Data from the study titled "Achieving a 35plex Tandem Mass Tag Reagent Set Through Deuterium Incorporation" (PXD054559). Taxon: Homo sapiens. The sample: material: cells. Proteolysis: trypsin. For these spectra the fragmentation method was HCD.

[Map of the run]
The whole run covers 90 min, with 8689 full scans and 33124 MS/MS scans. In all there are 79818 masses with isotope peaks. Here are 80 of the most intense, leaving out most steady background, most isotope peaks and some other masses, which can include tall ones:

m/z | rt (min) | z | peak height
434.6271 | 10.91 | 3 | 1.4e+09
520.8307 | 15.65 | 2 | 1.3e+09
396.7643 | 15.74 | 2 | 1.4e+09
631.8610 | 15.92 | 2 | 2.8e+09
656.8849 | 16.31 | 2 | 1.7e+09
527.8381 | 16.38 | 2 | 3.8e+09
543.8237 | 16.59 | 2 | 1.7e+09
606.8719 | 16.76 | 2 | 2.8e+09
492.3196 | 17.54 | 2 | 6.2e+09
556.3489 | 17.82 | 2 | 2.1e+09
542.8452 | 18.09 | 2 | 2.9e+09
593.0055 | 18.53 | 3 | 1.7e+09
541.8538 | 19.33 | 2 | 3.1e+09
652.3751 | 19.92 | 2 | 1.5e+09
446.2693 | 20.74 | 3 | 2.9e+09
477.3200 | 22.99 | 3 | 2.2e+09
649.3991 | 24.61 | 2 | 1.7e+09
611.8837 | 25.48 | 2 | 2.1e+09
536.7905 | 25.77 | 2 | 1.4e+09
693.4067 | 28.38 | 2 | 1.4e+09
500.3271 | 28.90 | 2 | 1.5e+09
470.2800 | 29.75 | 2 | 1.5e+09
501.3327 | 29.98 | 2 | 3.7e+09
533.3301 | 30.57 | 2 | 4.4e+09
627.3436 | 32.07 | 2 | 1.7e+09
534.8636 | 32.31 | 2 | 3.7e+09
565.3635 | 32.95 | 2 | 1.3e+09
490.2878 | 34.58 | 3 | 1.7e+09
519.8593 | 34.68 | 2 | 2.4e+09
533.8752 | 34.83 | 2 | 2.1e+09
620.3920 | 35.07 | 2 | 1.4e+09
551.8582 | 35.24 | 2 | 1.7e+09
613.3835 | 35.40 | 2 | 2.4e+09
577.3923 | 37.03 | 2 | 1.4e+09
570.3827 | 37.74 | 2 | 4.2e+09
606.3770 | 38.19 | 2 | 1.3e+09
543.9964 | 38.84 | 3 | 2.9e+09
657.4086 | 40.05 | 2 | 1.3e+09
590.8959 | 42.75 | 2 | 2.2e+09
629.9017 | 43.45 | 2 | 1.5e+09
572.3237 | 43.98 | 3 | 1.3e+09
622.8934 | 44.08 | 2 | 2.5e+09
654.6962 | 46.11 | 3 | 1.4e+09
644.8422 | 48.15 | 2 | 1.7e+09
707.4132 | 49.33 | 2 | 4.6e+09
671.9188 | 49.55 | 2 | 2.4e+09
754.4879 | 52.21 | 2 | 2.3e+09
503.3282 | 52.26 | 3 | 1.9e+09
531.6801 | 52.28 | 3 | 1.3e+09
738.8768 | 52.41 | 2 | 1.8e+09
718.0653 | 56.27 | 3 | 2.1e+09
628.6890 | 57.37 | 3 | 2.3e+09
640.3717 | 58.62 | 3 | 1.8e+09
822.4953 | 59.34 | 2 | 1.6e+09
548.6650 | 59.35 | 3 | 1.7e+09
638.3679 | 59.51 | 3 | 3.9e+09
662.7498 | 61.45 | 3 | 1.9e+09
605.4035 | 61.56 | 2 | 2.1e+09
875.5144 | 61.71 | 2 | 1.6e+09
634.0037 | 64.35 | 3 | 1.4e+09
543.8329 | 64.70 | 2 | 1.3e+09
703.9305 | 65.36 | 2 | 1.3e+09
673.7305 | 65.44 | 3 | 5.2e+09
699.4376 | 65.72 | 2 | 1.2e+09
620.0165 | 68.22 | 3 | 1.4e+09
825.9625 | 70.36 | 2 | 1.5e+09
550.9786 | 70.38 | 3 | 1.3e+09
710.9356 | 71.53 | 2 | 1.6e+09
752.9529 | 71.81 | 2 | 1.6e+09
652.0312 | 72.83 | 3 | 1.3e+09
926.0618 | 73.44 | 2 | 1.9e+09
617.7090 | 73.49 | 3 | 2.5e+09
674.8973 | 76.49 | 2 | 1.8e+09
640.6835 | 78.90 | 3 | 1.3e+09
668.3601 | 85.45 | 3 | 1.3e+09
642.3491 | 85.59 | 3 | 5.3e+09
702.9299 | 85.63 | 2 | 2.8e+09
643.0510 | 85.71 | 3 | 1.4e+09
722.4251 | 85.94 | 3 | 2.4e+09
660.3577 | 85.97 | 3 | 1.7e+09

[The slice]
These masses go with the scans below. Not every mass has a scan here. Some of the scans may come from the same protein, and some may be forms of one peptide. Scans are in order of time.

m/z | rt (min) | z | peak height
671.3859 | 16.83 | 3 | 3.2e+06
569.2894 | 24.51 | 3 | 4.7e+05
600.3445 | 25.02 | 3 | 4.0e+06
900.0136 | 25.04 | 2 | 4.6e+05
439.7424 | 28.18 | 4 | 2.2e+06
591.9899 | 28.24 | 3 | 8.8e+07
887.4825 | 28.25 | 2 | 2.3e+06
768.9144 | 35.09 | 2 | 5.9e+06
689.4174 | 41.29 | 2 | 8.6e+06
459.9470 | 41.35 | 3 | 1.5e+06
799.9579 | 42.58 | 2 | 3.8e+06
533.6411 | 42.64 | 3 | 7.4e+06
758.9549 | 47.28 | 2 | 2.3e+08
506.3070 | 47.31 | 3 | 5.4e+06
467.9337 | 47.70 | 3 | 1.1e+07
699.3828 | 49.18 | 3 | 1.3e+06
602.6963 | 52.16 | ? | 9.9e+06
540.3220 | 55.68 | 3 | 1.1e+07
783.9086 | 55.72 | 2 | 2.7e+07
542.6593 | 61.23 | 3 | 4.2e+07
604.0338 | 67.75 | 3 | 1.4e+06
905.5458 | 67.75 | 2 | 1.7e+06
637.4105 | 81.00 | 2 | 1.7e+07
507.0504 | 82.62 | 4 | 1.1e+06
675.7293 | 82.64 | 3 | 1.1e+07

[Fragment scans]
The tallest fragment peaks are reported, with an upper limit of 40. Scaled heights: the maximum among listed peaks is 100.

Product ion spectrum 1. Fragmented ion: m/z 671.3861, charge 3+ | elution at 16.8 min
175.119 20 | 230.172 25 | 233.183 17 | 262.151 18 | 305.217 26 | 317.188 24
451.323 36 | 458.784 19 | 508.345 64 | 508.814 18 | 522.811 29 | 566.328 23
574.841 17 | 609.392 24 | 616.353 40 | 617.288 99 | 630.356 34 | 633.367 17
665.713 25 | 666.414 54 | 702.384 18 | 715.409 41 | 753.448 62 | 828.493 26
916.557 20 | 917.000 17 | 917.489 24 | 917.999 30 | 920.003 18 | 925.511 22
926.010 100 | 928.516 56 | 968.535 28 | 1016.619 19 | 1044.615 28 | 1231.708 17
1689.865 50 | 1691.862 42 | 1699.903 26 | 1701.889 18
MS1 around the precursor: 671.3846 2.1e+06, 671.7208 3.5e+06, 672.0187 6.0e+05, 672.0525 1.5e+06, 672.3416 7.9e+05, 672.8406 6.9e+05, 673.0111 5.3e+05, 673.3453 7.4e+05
Peak identities:
  451.32 y1 +K[+304.2071]
  508.35 y2 +G
  609.39 y3 +T
  666.41 y4 +G
  753.45 y5 +S
  968.54 y7 +SQ
  633.37 b3 +[+304.2071]-GRD
  317.19 b3(2+)
  916.56 b6 +VIA
  458.78 b6(2+)
  1044.62 b7 +Q
  522.81 b7(2+)
  566.33 b8(2+) +S
  630.36 b9(2+) +Q
  702.38 b11(2+) +SG
  715.41 b4-17
  828.49 b5-17
  1016.62 a7
  665.71 precursor-17(3+)
  305.22 intact tag
Hits:
1. [+304.2071]-GRDVIAQSQSGTGK[+304.2071] | 0.99

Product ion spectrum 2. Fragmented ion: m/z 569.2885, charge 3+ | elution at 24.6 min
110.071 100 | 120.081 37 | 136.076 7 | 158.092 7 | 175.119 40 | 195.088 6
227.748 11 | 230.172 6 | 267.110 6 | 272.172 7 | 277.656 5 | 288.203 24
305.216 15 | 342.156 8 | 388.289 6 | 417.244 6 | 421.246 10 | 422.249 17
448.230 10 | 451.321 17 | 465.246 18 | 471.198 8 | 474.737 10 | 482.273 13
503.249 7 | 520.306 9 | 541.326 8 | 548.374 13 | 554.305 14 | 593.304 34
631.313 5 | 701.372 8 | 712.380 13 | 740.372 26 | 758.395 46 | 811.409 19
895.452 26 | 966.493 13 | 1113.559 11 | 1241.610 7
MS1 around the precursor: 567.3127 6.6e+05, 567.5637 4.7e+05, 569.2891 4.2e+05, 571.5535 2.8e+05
Peak identities:
  175.12 y1 +R
  288.20 y2 +L
  417.24 y3 +E
  554.31 y4 +H
  277.66 y4(2+)
  701.37 y5 +F
  758.40 y6 +G
  895.45 y7 +H
  448.23 y7(2+)
  966.49 y8 +A
  1113.56 y9 +F
  1241.61 y10 +Q
  465.25 b1 +[+304.2071]-C[+57.0215]
  593.30 b2 +Q
  740.37 b3 +F
  811.41 b4 +A
  474.74 b5(2+) +H
  503.25 b6(2+) +G
  158.09 y1-17
  712.38 a3
  195.09 int(HG)
  267.11 int(HE)
  342.16 int(HGF)
  471.20 int(GFHE)
  110.07 imm(H)
  120.08 imm(F)
  305.22 intact tag
Hits:
1. [+304.2071]-C[+57.0215]QFAHGFHELR | 0.99

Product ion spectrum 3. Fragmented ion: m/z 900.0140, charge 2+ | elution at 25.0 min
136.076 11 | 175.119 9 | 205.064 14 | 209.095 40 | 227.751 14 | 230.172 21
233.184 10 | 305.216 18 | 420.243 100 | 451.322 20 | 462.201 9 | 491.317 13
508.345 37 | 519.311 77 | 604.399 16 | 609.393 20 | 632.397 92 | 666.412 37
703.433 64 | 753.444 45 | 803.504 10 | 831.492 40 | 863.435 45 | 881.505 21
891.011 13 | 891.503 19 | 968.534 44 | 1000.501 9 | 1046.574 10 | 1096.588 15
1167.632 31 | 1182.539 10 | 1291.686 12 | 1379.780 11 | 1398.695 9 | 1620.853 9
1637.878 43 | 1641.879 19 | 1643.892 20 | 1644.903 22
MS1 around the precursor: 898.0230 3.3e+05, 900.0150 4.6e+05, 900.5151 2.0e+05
Against scan 1, this peptide measures about 213.12 Da lighter. Shared peaks include that scan's y1, y2, y3, y4, y5 and y7. Shifted by that mass: scan 1's b3 to 420.24 (b1 here), b6 to 703.43 (b4 here), b7 to 831.49 (b5 here).
Peak identities:
  451.32 y1 +K[+304.2071]
  508.35 y2 +G
  609.39 y3 +T
  666.41 y4 +G
  753.44 y5 +S
  881.51 y6 +Q
  968.53 y7 +S
  1096.59 y8 +Q
  1167.63 y9 +A
  1379.78 y11 +VI
  420.24 b1 +[+304.2071]-D
  519.31 b2 +V
  632.40 b3 +I
  703.43 b4 +A
  831.49 b5 +Q
  1046.57 b7 +SQ
  1291.69 b10 +SGT
  491.32 a2
  604.40 a3
  891.01 precursor-18(2+)
  891.50 precursor-17(2+)
  305.22 intact tag
Hits:
1. [+304.2071]-DVIAQSQSGTGK[+304.2071] | 0.99

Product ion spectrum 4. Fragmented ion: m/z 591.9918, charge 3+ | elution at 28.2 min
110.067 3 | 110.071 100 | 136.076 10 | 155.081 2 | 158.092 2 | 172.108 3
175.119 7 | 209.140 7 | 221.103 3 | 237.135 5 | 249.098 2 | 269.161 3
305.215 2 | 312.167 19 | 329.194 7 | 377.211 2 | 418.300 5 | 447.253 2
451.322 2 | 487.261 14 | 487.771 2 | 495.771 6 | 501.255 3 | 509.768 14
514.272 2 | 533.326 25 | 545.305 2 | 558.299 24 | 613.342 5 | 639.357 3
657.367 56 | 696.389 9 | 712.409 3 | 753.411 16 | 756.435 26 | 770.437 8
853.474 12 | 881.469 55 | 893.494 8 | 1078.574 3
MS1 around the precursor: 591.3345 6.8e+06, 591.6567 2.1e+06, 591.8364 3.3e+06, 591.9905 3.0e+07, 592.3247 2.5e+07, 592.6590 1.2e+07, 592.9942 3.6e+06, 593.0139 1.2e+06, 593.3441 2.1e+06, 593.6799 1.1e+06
Peak identities:
  175.12 y1 +R
  329.19 y3 +PG
  487.26 y5 +GT
  558.30 y6 +A
  657.37 y7 +V
  756.44 y8 +V
  893.49 y9 +H
  447.25 y9(2+)
  1078.57 y11 +GQ
  418.30 b1 +[+304.2071]-L
  533.33 b2 +D
  696.39 b3 +Y
  753.41 b4 +G
  881.47 b5 +Q
  509.77 b6(2+) +H
  158.09 y1-17
  312.17 y3-17
  639.36 y7-18
  501.26 b6-17(2+)
  853.47 a5
  155.08 int(PG)
  209.14 int(HV-28)
  237.14 int(HV)
  110.07 imm(H)
  136.08 imm(Y)
  305.22 intact tag
Hits:
1. [+304.2071]-LDYGQHVVAGTPGR | 0.99

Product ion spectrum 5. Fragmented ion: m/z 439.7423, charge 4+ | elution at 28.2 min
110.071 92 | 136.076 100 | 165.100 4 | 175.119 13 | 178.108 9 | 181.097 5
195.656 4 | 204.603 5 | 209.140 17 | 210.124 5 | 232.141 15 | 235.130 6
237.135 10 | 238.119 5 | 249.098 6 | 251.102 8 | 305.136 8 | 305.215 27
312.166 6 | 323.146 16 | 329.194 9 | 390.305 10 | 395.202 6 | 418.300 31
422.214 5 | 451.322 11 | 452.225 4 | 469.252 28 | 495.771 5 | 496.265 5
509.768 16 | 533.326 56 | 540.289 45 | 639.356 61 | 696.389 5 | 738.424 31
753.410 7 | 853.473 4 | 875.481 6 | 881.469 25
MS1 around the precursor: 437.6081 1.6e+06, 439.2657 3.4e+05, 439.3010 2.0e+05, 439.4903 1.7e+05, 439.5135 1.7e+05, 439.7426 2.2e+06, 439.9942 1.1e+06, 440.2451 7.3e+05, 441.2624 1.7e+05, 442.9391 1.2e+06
Relative to scan 4, the neutral mass is about 18.01 Da lighter. Shared peaks include that scan's b1, b2, b3, b4, b5, b6(2+), y1 and y3. Moved by the same mass: scan 4's y5 to 469.25, y6 to 540.29, y7 to 639.36, y8 to 738.42, y9 to 875.48.
Peak identities:
  175.12 y1 +R
  232.14 y2 +G
  329.19 y3 +P
  165.10 y3(2+)
  469.25 y5 +GT[-18.0106]
  235.13 y5(2+)
  540.29 y6 +A
  639.36 y7 +V
  738.42 y8 +V
  875.48 y9 +H
  418.30 b1 +[+304.2071]-L
  533.33 b2 +D
  696.39 b3 +Y
  753.41 b4 +G
  881.47 b5 +Q
  509.77 b6(2+) +H
  312.17 y3-17
  395.20 y4-17
  452.23 y5-17
  390.31 a1
  853.47 a5
  181.10 int(T[-18.0106]P)
  209.14 int(HV-28)
  237.14 int(HV)
  238.12 int(GT[-18.0106]P)
  323.15 int(GQH)
  422.21 int(GQHV)
  110.07 imm(H)
  136.08 imm(Y)
  305.22 intact tag
Hits:
1. [+304.2071]-LDYGQHVVAGT[-18.0106]PGR | 0.90

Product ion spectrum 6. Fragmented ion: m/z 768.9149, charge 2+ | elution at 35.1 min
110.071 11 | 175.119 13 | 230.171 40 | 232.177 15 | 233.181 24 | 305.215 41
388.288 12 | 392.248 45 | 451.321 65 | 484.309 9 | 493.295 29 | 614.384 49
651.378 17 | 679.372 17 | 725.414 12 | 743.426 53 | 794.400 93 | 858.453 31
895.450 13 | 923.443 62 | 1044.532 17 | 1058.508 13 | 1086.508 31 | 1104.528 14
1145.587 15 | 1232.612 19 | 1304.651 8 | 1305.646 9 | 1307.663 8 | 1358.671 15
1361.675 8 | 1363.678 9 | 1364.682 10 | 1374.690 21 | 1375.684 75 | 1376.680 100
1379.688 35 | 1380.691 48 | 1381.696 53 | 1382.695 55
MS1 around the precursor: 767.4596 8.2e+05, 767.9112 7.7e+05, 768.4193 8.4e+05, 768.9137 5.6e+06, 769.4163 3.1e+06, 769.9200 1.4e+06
Peak identities:
  451.32 y1 +K[+304.2071]
  614.38 y2 +Y
  743.43 y3 +E
  858.45 y4 +D
  1044.53 y5 +W
  1145.59 y6 +T
  392.25 b1 +[+304.2071]-S
  493.30 b2 +T
  679.37 b3 +W
  794.40 b4 +D
  923.44 b5 +E
  1086.51 b6 +Y
  725.41 y3-18
  651.38 a3
  895.45 a5
  1058.51 a6
  305.22 intact tag
Hits:
1. [+304.2071]-STWDEYK[+304.2071] | 0.99

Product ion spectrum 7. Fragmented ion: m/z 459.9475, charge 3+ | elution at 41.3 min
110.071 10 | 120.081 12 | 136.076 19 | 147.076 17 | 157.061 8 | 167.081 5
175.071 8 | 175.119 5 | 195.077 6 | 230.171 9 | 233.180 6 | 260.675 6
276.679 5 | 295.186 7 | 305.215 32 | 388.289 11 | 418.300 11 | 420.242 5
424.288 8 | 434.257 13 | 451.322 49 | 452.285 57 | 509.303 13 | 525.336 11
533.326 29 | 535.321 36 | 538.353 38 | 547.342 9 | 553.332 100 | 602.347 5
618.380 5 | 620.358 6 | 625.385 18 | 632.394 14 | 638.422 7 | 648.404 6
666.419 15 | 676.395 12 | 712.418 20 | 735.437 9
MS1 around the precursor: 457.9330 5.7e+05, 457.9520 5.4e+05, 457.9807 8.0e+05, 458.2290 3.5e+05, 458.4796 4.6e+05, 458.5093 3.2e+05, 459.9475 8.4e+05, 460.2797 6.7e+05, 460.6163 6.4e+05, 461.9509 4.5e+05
Peak identities:
  451.32 y1 +K[+304.2071]
  538.35 y2 +S
  625.39 y3 +S
  712.42 y4 +S
  452.29 b1 +[+304.2071]-F
  553.33 b2 +T
  666.42 b3 +I
  260.68 y2-18(2+)
  535.32 b2-18
  648.40 b3-18
  735.44 b4-18
  424.29 a1
  525.34 a2
  638.42 a3
  147.08 int(SS-28)
  157.06 int(SS-18)
  175.07 int(SS)
  120.08 imm(F)
  305.22 intact tag
Hits:
1. [+304.2071]-FTISSSK[+304.2071] | 0.99

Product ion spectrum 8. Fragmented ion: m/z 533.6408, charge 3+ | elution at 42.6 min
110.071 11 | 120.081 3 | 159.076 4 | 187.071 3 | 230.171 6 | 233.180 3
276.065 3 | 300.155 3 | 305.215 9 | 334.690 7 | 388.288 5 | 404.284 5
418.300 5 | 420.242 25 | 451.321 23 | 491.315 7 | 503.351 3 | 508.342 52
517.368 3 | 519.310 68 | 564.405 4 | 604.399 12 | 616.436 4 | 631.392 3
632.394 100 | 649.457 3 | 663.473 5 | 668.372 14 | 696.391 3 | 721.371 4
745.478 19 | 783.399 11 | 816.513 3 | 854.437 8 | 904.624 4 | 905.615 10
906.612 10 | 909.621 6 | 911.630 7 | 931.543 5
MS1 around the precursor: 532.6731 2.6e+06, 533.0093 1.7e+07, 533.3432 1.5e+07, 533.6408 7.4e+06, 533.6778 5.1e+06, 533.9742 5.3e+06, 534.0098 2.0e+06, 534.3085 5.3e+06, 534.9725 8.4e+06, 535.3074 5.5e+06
Peak identities:
  451.32 y1 +K[+304.2071]
  508.34 y2 +G
  668.37 y3 +C[+57.0215]
  334.69 y3(2+)
  783.40 y4 +D
  854.44 y5 +A
  420.24 b1 +[+304.2071]-D
  519.31 b2 +V
  632.39 b3 +I
  745.48 b4 +I
  816.51 b5 +A
  931.54 b6 +D
  491.32 a2
  604.40 a3
  159.08 int(AD-28)
  187.07 int(AD)
  276.07 int(DC[+57.0215])
  300.16 int(IAD)
  305.22 intact tag
Hits:
1. [+304.2071]-DVIIADC[+57.0215]GK[+304.2071] | 0.99

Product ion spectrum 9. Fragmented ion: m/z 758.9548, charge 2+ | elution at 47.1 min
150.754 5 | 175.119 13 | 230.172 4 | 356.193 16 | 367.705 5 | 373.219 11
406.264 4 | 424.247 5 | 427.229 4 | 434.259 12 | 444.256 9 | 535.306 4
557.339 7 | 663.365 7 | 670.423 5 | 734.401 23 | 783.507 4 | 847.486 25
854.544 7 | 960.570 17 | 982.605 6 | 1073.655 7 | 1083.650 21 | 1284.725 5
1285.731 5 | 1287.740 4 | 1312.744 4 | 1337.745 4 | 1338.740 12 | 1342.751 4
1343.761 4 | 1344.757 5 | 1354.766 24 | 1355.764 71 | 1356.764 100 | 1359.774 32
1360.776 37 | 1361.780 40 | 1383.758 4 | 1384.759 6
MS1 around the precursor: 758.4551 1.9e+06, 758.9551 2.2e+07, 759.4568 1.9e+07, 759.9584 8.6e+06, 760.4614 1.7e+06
Peak identities:
  175.12 y1 +R
  373.22 y3 +PT
  444.26 y4 +A
  557.34 y5 +L
  670.42 y6 +I
  783.51 y7 +L
  854.54 y8 +A
  982.61 y9 +Q
  1083.65 y10 +T
  434.26 b1 +[+304.2071]-E
  535.31 b2 +T
  663.37 b3 +Q
  734.40 b4 +A
  847.49 b5 +L
  960.57 b6 +I
  1073.66 b7 +L
  356.19 y3-17
  427.23 y4-17
  406.26 a1
Hits:
1. [+304.2071]-ETQALILAPTR | 0.99

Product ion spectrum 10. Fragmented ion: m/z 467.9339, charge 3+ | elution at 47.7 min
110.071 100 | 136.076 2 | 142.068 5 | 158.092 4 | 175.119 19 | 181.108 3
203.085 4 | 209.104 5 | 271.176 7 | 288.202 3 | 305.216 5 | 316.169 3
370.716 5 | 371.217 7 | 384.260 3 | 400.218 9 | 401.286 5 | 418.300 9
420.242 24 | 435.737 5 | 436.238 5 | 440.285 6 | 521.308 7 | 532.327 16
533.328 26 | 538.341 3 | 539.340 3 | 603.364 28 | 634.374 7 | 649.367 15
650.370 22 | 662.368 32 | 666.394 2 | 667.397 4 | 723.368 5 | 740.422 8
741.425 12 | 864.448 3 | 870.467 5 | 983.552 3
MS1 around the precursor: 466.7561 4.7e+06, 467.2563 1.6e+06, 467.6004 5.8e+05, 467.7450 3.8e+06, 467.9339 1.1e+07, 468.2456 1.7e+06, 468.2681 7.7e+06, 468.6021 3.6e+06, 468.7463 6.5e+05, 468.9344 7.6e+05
Peak identities:
  175.12 y1 +R
  288.20 y2 +L
  401.29 y3 +L
  532.33 y4 +M
  603.36 y5 +A
  740.42 y6 +H
  370.72 y6(2+)
  420.24 b1 +[+304.2071]-D
  533.33 b2 +L
  662.37 b3 +E
  400.22 b4(2+) +H
  870.47 b5 +A
  435.74 b5(2+)
  158.09 y1-17
  271.18 y2-17
  384.26 y3-17
  634.37 a3
  181.11 int(HA-28)
  203.09 int(AM)
  209.10 int(HA)
  316.17 int(AML)
  110.07 imm(H)
  305.22 intact tag
  436.24 b5(2+)+i
Hits:
1. [+304.2071]-DLEHAMLLR | 0.99

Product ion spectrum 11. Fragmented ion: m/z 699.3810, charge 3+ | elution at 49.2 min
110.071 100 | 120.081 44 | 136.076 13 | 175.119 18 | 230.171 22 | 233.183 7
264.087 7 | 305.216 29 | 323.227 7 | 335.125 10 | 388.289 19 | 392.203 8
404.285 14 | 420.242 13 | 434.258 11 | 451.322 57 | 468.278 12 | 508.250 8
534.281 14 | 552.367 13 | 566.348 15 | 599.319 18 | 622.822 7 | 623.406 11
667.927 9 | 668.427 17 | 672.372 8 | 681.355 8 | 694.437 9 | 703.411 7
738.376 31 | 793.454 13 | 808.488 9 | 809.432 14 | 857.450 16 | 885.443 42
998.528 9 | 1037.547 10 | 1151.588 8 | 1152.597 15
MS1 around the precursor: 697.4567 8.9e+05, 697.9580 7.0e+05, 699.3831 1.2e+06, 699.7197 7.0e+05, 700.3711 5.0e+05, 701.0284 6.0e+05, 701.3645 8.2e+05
Peak identities:
  451.32 y1 +K[+304.2071]
  552.37 y2 +T
  623.41 y3 +A
  694.44 y4 +A
  808.49 y5 +N
  434.26 b1 +[+304.2071]-E
  809.43 b4 +FLD
  1037.55 b6 +LD
  1151.59 b7 +N
  110.07 imm(H)
  120.08 imm(F)
  305.22 intact tag
Hits:
1. [+304.2071]-EFLDLDNHNAATK[+304.2071] | 0.99

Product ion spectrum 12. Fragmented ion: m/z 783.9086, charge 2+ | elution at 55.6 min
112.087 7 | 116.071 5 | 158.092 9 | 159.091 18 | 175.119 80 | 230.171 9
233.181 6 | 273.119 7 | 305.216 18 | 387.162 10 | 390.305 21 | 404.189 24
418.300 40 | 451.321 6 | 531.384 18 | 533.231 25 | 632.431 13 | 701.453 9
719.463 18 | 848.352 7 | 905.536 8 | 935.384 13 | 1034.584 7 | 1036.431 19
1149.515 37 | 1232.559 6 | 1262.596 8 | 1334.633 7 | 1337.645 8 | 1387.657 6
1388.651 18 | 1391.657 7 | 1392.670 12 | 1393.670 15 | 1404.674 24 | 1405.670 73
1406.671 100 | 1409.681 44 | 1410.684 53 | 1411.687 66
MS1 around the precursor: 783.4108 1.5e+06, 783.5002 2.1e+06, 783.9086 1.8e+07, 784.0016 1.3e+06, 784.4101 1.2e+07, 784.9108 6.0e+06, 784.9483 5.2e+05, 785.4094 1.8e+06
Peak identities:
  175.12 y1 +R
  404.19 y3 +ND
  533.23 y4 +E
  848.35 y6 +WE
  935.38 y7 +S
  1036.43 y8 +T
  1149.52 y9 +L
  418.30 b1 +[+304.2071]-I
  531.38 b2 +L
  632.43 b3 +T
  719.46 b4 +S
  905.54 b5 +W
  1034.58 b6 +E
  158.09 y1-17
  273.12 y2-17
  387.16 y3-17
  701.45 b4-18
  390.31 a1
  112.09 imm(R-17)
  159.09 imm(W)
  305.22 intact tag
Hits:
1. [+304.2071]-ILTSWEENDR | 0.99

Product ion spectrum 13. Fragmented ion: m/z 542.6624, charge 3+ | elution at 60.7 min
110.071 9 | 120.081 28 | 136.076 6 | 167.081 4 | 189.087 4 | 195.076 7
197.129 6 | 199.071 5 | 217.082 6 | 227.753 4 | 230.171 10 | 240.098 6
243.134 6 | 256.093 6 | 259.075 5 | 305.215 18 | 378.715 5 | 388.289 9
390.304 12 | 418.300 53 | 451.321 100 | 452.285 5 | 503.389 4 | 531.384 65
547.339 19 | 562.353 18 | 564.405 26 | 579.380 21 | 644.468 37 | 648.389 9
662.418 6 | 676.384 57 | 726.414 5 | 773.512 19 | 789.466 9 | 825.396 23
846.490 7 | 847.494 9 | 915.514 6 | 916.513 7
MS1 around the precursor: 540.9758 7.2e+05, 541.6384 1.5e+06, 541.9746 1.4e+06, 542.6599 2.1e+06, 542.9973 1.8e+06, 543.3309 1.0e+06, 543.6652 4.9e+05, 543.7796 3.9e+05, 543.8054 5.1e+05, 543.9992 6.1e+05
Peak identities:
  451.32 y1 +K[+304.2071]
  564.41 y2 +L
  418.30 b1 +[+304.2071]-I
  547.34 b2 +E
  676.38 b3 +E
  789.47 b4 +L
  846.49 b5 +G
  915.51 b6-18
  390.30 a1
  648.39 a3
  189.09 int(SE-28)
  199.07 int(SE-18)
  217.08 int(SE)
  243.13 int(EL)
  305.22 intact tag
Hits:
1. [+304.2071]-IEELGSELK[+304.2071] | 0.50
2. [+304.2071]-LETERELK[+304.2071] | 0.40

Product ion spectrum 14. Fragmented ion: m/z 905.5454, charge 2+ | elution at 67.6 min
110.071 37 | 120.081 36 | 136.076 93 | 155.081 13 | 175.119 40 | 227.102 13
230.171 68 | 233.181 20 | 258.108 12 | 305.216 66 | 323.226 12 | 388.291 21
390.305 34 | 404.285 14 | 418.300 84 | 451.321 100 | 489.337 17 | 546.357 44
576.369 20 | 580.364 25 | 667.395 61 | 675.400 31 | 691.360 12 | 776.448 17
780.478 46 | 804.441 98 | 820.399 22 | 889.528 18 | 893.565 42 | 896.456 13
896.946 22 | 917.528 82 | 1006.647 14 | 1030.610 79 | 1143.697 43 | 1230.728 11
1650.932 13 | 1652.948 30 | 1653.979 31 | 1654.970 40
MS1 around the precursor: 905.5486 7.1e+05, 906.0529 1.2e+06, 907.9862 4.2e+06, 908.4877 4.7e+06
Peak identities:
  451.32 y1 +K[+304.2071]
  580.36 y2 +E
  667.40 y3 +S
  780.48 y4 +L
  893.57 y5 +L
  1006.65 y6 +I
  418.30 b1 +[+304.2071]-L
  546.36 b2 +Q
  675.40 b3 +E
  804.44 b4 +E
  917.53 b5 +I
  1030.61 b6 +L
  1143.70 b7 +L
  1230.73 b8 +S
  390.31 a1
  776.45 a4
  889.53 a5
  258.11 int(QE)
  305.22 intact tag
Hits:
1. [+304.2071]-LQEEILLSEK[+304.2071] | 0.99

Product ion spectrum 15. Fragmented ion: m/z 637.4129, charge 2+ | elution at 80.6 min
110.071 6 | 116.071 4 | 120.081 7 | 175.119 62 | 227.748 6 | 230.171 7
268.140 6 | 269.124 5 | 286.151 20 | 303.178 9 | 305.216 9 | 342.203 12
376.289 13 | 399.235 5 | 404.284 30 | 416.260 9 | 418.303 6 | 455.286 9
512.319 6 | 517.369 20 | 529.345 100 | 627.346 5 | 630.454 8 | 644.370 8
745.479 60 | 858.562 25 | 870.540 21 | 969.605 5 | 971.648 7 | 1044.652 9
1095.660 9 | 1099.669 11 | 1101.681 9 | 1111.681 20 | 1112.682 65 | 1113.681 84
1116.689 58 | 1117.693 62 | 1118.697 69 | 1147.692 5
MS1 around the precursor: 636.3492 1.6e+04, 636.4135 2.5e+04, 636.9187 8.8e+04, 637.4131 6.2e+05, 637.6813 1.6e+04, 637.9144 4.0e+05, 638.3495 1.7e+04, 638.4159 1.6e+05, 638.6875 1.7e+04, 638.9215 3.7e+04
Peak identities:
  175.12 y1 +R
  303.18 y2 +Q
  416.26 y3 +I
  529.35 y4 +L
  644.37 y5 +D
  870.54 y7 +LI
  404.28 b1 +[+304.2071]-V
  517.37 b2 +L
  630.45 b3 +I
  745.48 b4 +D
  858.56 b5 +L
  971.65 b6 +I
  286.15 y2-17
  399.24 y3-17
  512.32 y4-17
  627.35 y5-17
  376.29 a1
  342.20 int(LID)
  455.29 int(LIDL)
  305.22 intact tag
Hits:
1. [+304.2071]-VLIDLIQR | 0.90
2. [+304.2071]-VLLDILQR | 0.10

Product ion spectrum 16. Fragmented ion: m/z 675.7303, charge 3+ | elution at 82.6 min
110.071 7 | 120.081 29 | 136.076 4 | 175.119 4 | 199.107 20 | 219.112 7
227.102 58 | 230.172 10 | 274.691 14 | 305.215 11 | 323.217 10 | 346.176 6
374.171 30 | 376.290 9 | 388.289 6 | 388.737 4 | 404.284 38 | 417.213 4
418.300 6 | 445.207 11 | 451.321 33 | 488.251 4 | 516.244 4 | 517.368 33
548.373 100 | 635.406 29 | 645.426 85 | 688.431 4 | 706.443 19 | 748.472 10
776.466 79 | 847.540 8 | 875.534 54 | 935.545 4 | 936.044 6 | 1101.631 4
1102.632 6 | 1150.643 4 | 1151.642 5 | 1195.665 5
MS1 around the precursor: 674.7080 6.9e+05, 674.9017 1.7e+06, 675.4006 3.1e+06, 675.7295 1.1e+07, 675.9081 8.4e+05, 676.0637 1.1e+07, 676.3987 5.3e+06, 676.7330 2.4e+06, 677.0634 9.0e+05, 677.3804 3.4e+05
Peak identities:
  451.32 y1 +K[+304.2071]
  548.37 y2 +P
  274.69 y2(2+)
  635.41 y3 +S
  706.44 y4 +A
  1150.64 y8
  404.28 b1 +[+304.2071]-V
  517.37 b2 +I
  645.43 b3 +Q
  776.47 b4 +M
  875.53 b5 +V
  1101.63 b7 +PE
  688.43 y4-18
  376.29 a1
  748.47 a4
  847.54 a5
  199.11 int(PE-28)
  219.11 int(FA)
  227.10 int(PE)
  374.17 int(PEF)
  445.21 int(PEFA)
  516.24 int(PEFAA)
  120.08 imm(F)
  305.22 intact tag
  1151.64 y8+i
Hits:
1. [+304.2071]-VIQMVPEFAASPK[+304.2071] | 0.99

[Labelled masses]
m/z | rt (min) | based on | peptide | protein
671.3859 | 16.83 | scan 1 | [+304.2071]-GRDVIAQSQSGTGK[+304.2071] | EIF4A3
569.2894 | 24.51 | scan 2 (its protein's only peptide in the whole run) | [+304.2071]-C[+57.0215]QFAHGFHELR | ZFP36L2 (rests on one peptide)
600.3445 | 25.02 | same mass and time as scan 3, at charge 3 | [+304.2071]-DVIAQSQSGTGK[+304.2071] | EIF4A3
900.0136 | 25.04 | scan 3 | [+304.2071]-DVIAQSQSGTGK[+304.2071] | EIF4A3
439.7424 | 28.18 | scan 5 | [+304.2071]-LDYGQHVVAGT[-18.0106]PGR | EIF4A3
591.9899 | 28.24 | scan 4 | [+304.2071]-LDYGQHVVAGTPGR | EIF4A3
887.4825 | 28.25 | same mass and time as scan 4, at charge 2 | [+304.2071]-LDYGQHVVAGTPGR | EIF4A3
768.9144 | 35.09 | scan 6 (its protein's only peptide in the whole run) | [+304.2071]-STWDEYK[+304.2071] | LIAS (rests on one peptide)
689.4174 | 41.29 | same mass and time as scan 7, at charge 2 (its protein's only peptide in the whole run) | [+304.2071]-FTISSSK[+304.2071] | MYBBP1A (rests on one peptide)
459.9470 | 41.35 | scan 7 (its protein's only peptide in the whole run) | [+304.2071]-FTISSSK[+304.2071] | MYBBP1A (rests on one peptide)
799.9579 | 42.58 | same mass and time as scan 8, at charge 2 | [+304.2071]-DVIIADC[+57.0215]GK[+304.2071] | PPIB
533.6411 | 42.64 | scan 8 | [+304.2071]-DVIIADC[+57.0215]GK[+304.2071] | PPIB
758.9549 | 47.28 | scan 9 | [+304.2071]-ETQALILAPTR | EIF4A3
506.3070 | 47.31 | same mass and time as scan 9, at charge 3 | [+304.2071]-ETQALILAPTR | EIF4A3
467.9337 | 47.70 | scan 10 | [+304.2071]-DLEHAMLLR | TAOK1
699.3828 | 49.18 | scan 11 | [+304.2071]-EFLDLDNHNAATK[+304.2071] | CECR2
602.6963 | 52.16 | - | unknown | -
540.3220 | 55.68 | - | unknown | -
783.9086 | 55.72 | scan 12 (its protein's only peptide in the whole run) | [+304.2071]-ILTSWEENDR | PPP6R1 (rests on one peptide)
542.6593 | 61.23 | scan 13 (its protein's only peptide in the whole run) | [+304.2071]-IEELGSELK[+304.2071] (uncertain) | POLA2, if the peptide is right (rests on one peptide)
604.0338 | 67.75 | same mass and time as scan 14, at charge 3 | [+304.2071]-LQEEILLSEK[+304.2071] | CECR2
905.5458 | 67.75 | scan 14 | [+304.2071]-LQEEILLSEK[+304.2071] | CECR2
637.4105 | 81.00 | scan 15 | [+304.2071]-VLIDLIQR | TAOK1 (or a close relative)
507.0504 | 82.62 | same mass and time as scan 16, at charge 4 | [+304.2071]-VIQMVPEFAASPK[+304.2071] | SNX29
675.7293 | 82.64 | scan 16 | [+304.2071]-VIQMVPEFAASPK[+304.2071] | SNX29

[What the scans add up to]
- Scans 1, 3, 4, 5 and 9: 4 peptides of Eukaryotic initiation factor 4A-III (EIF4A3, P38919). These scans cover residues 75-88, 106-116 and 153-166 of its 411 residues.
- Scans 10 and 15: 2 peptides of Serine/threonine-protein kinase TAO1 (TAOK1, Q7L7X3). These scans cover residues 289-296 and 646-654 of its 1001 residues. 1 of the peptides could also come from a close relative.
- Scans 11 and 14: 2 peptides of Chromatin remodeling regulator CECR2 (CECR2, Q9BXF3). These scans cover residues 210-219 and 1315-1327 of its 1484 residues.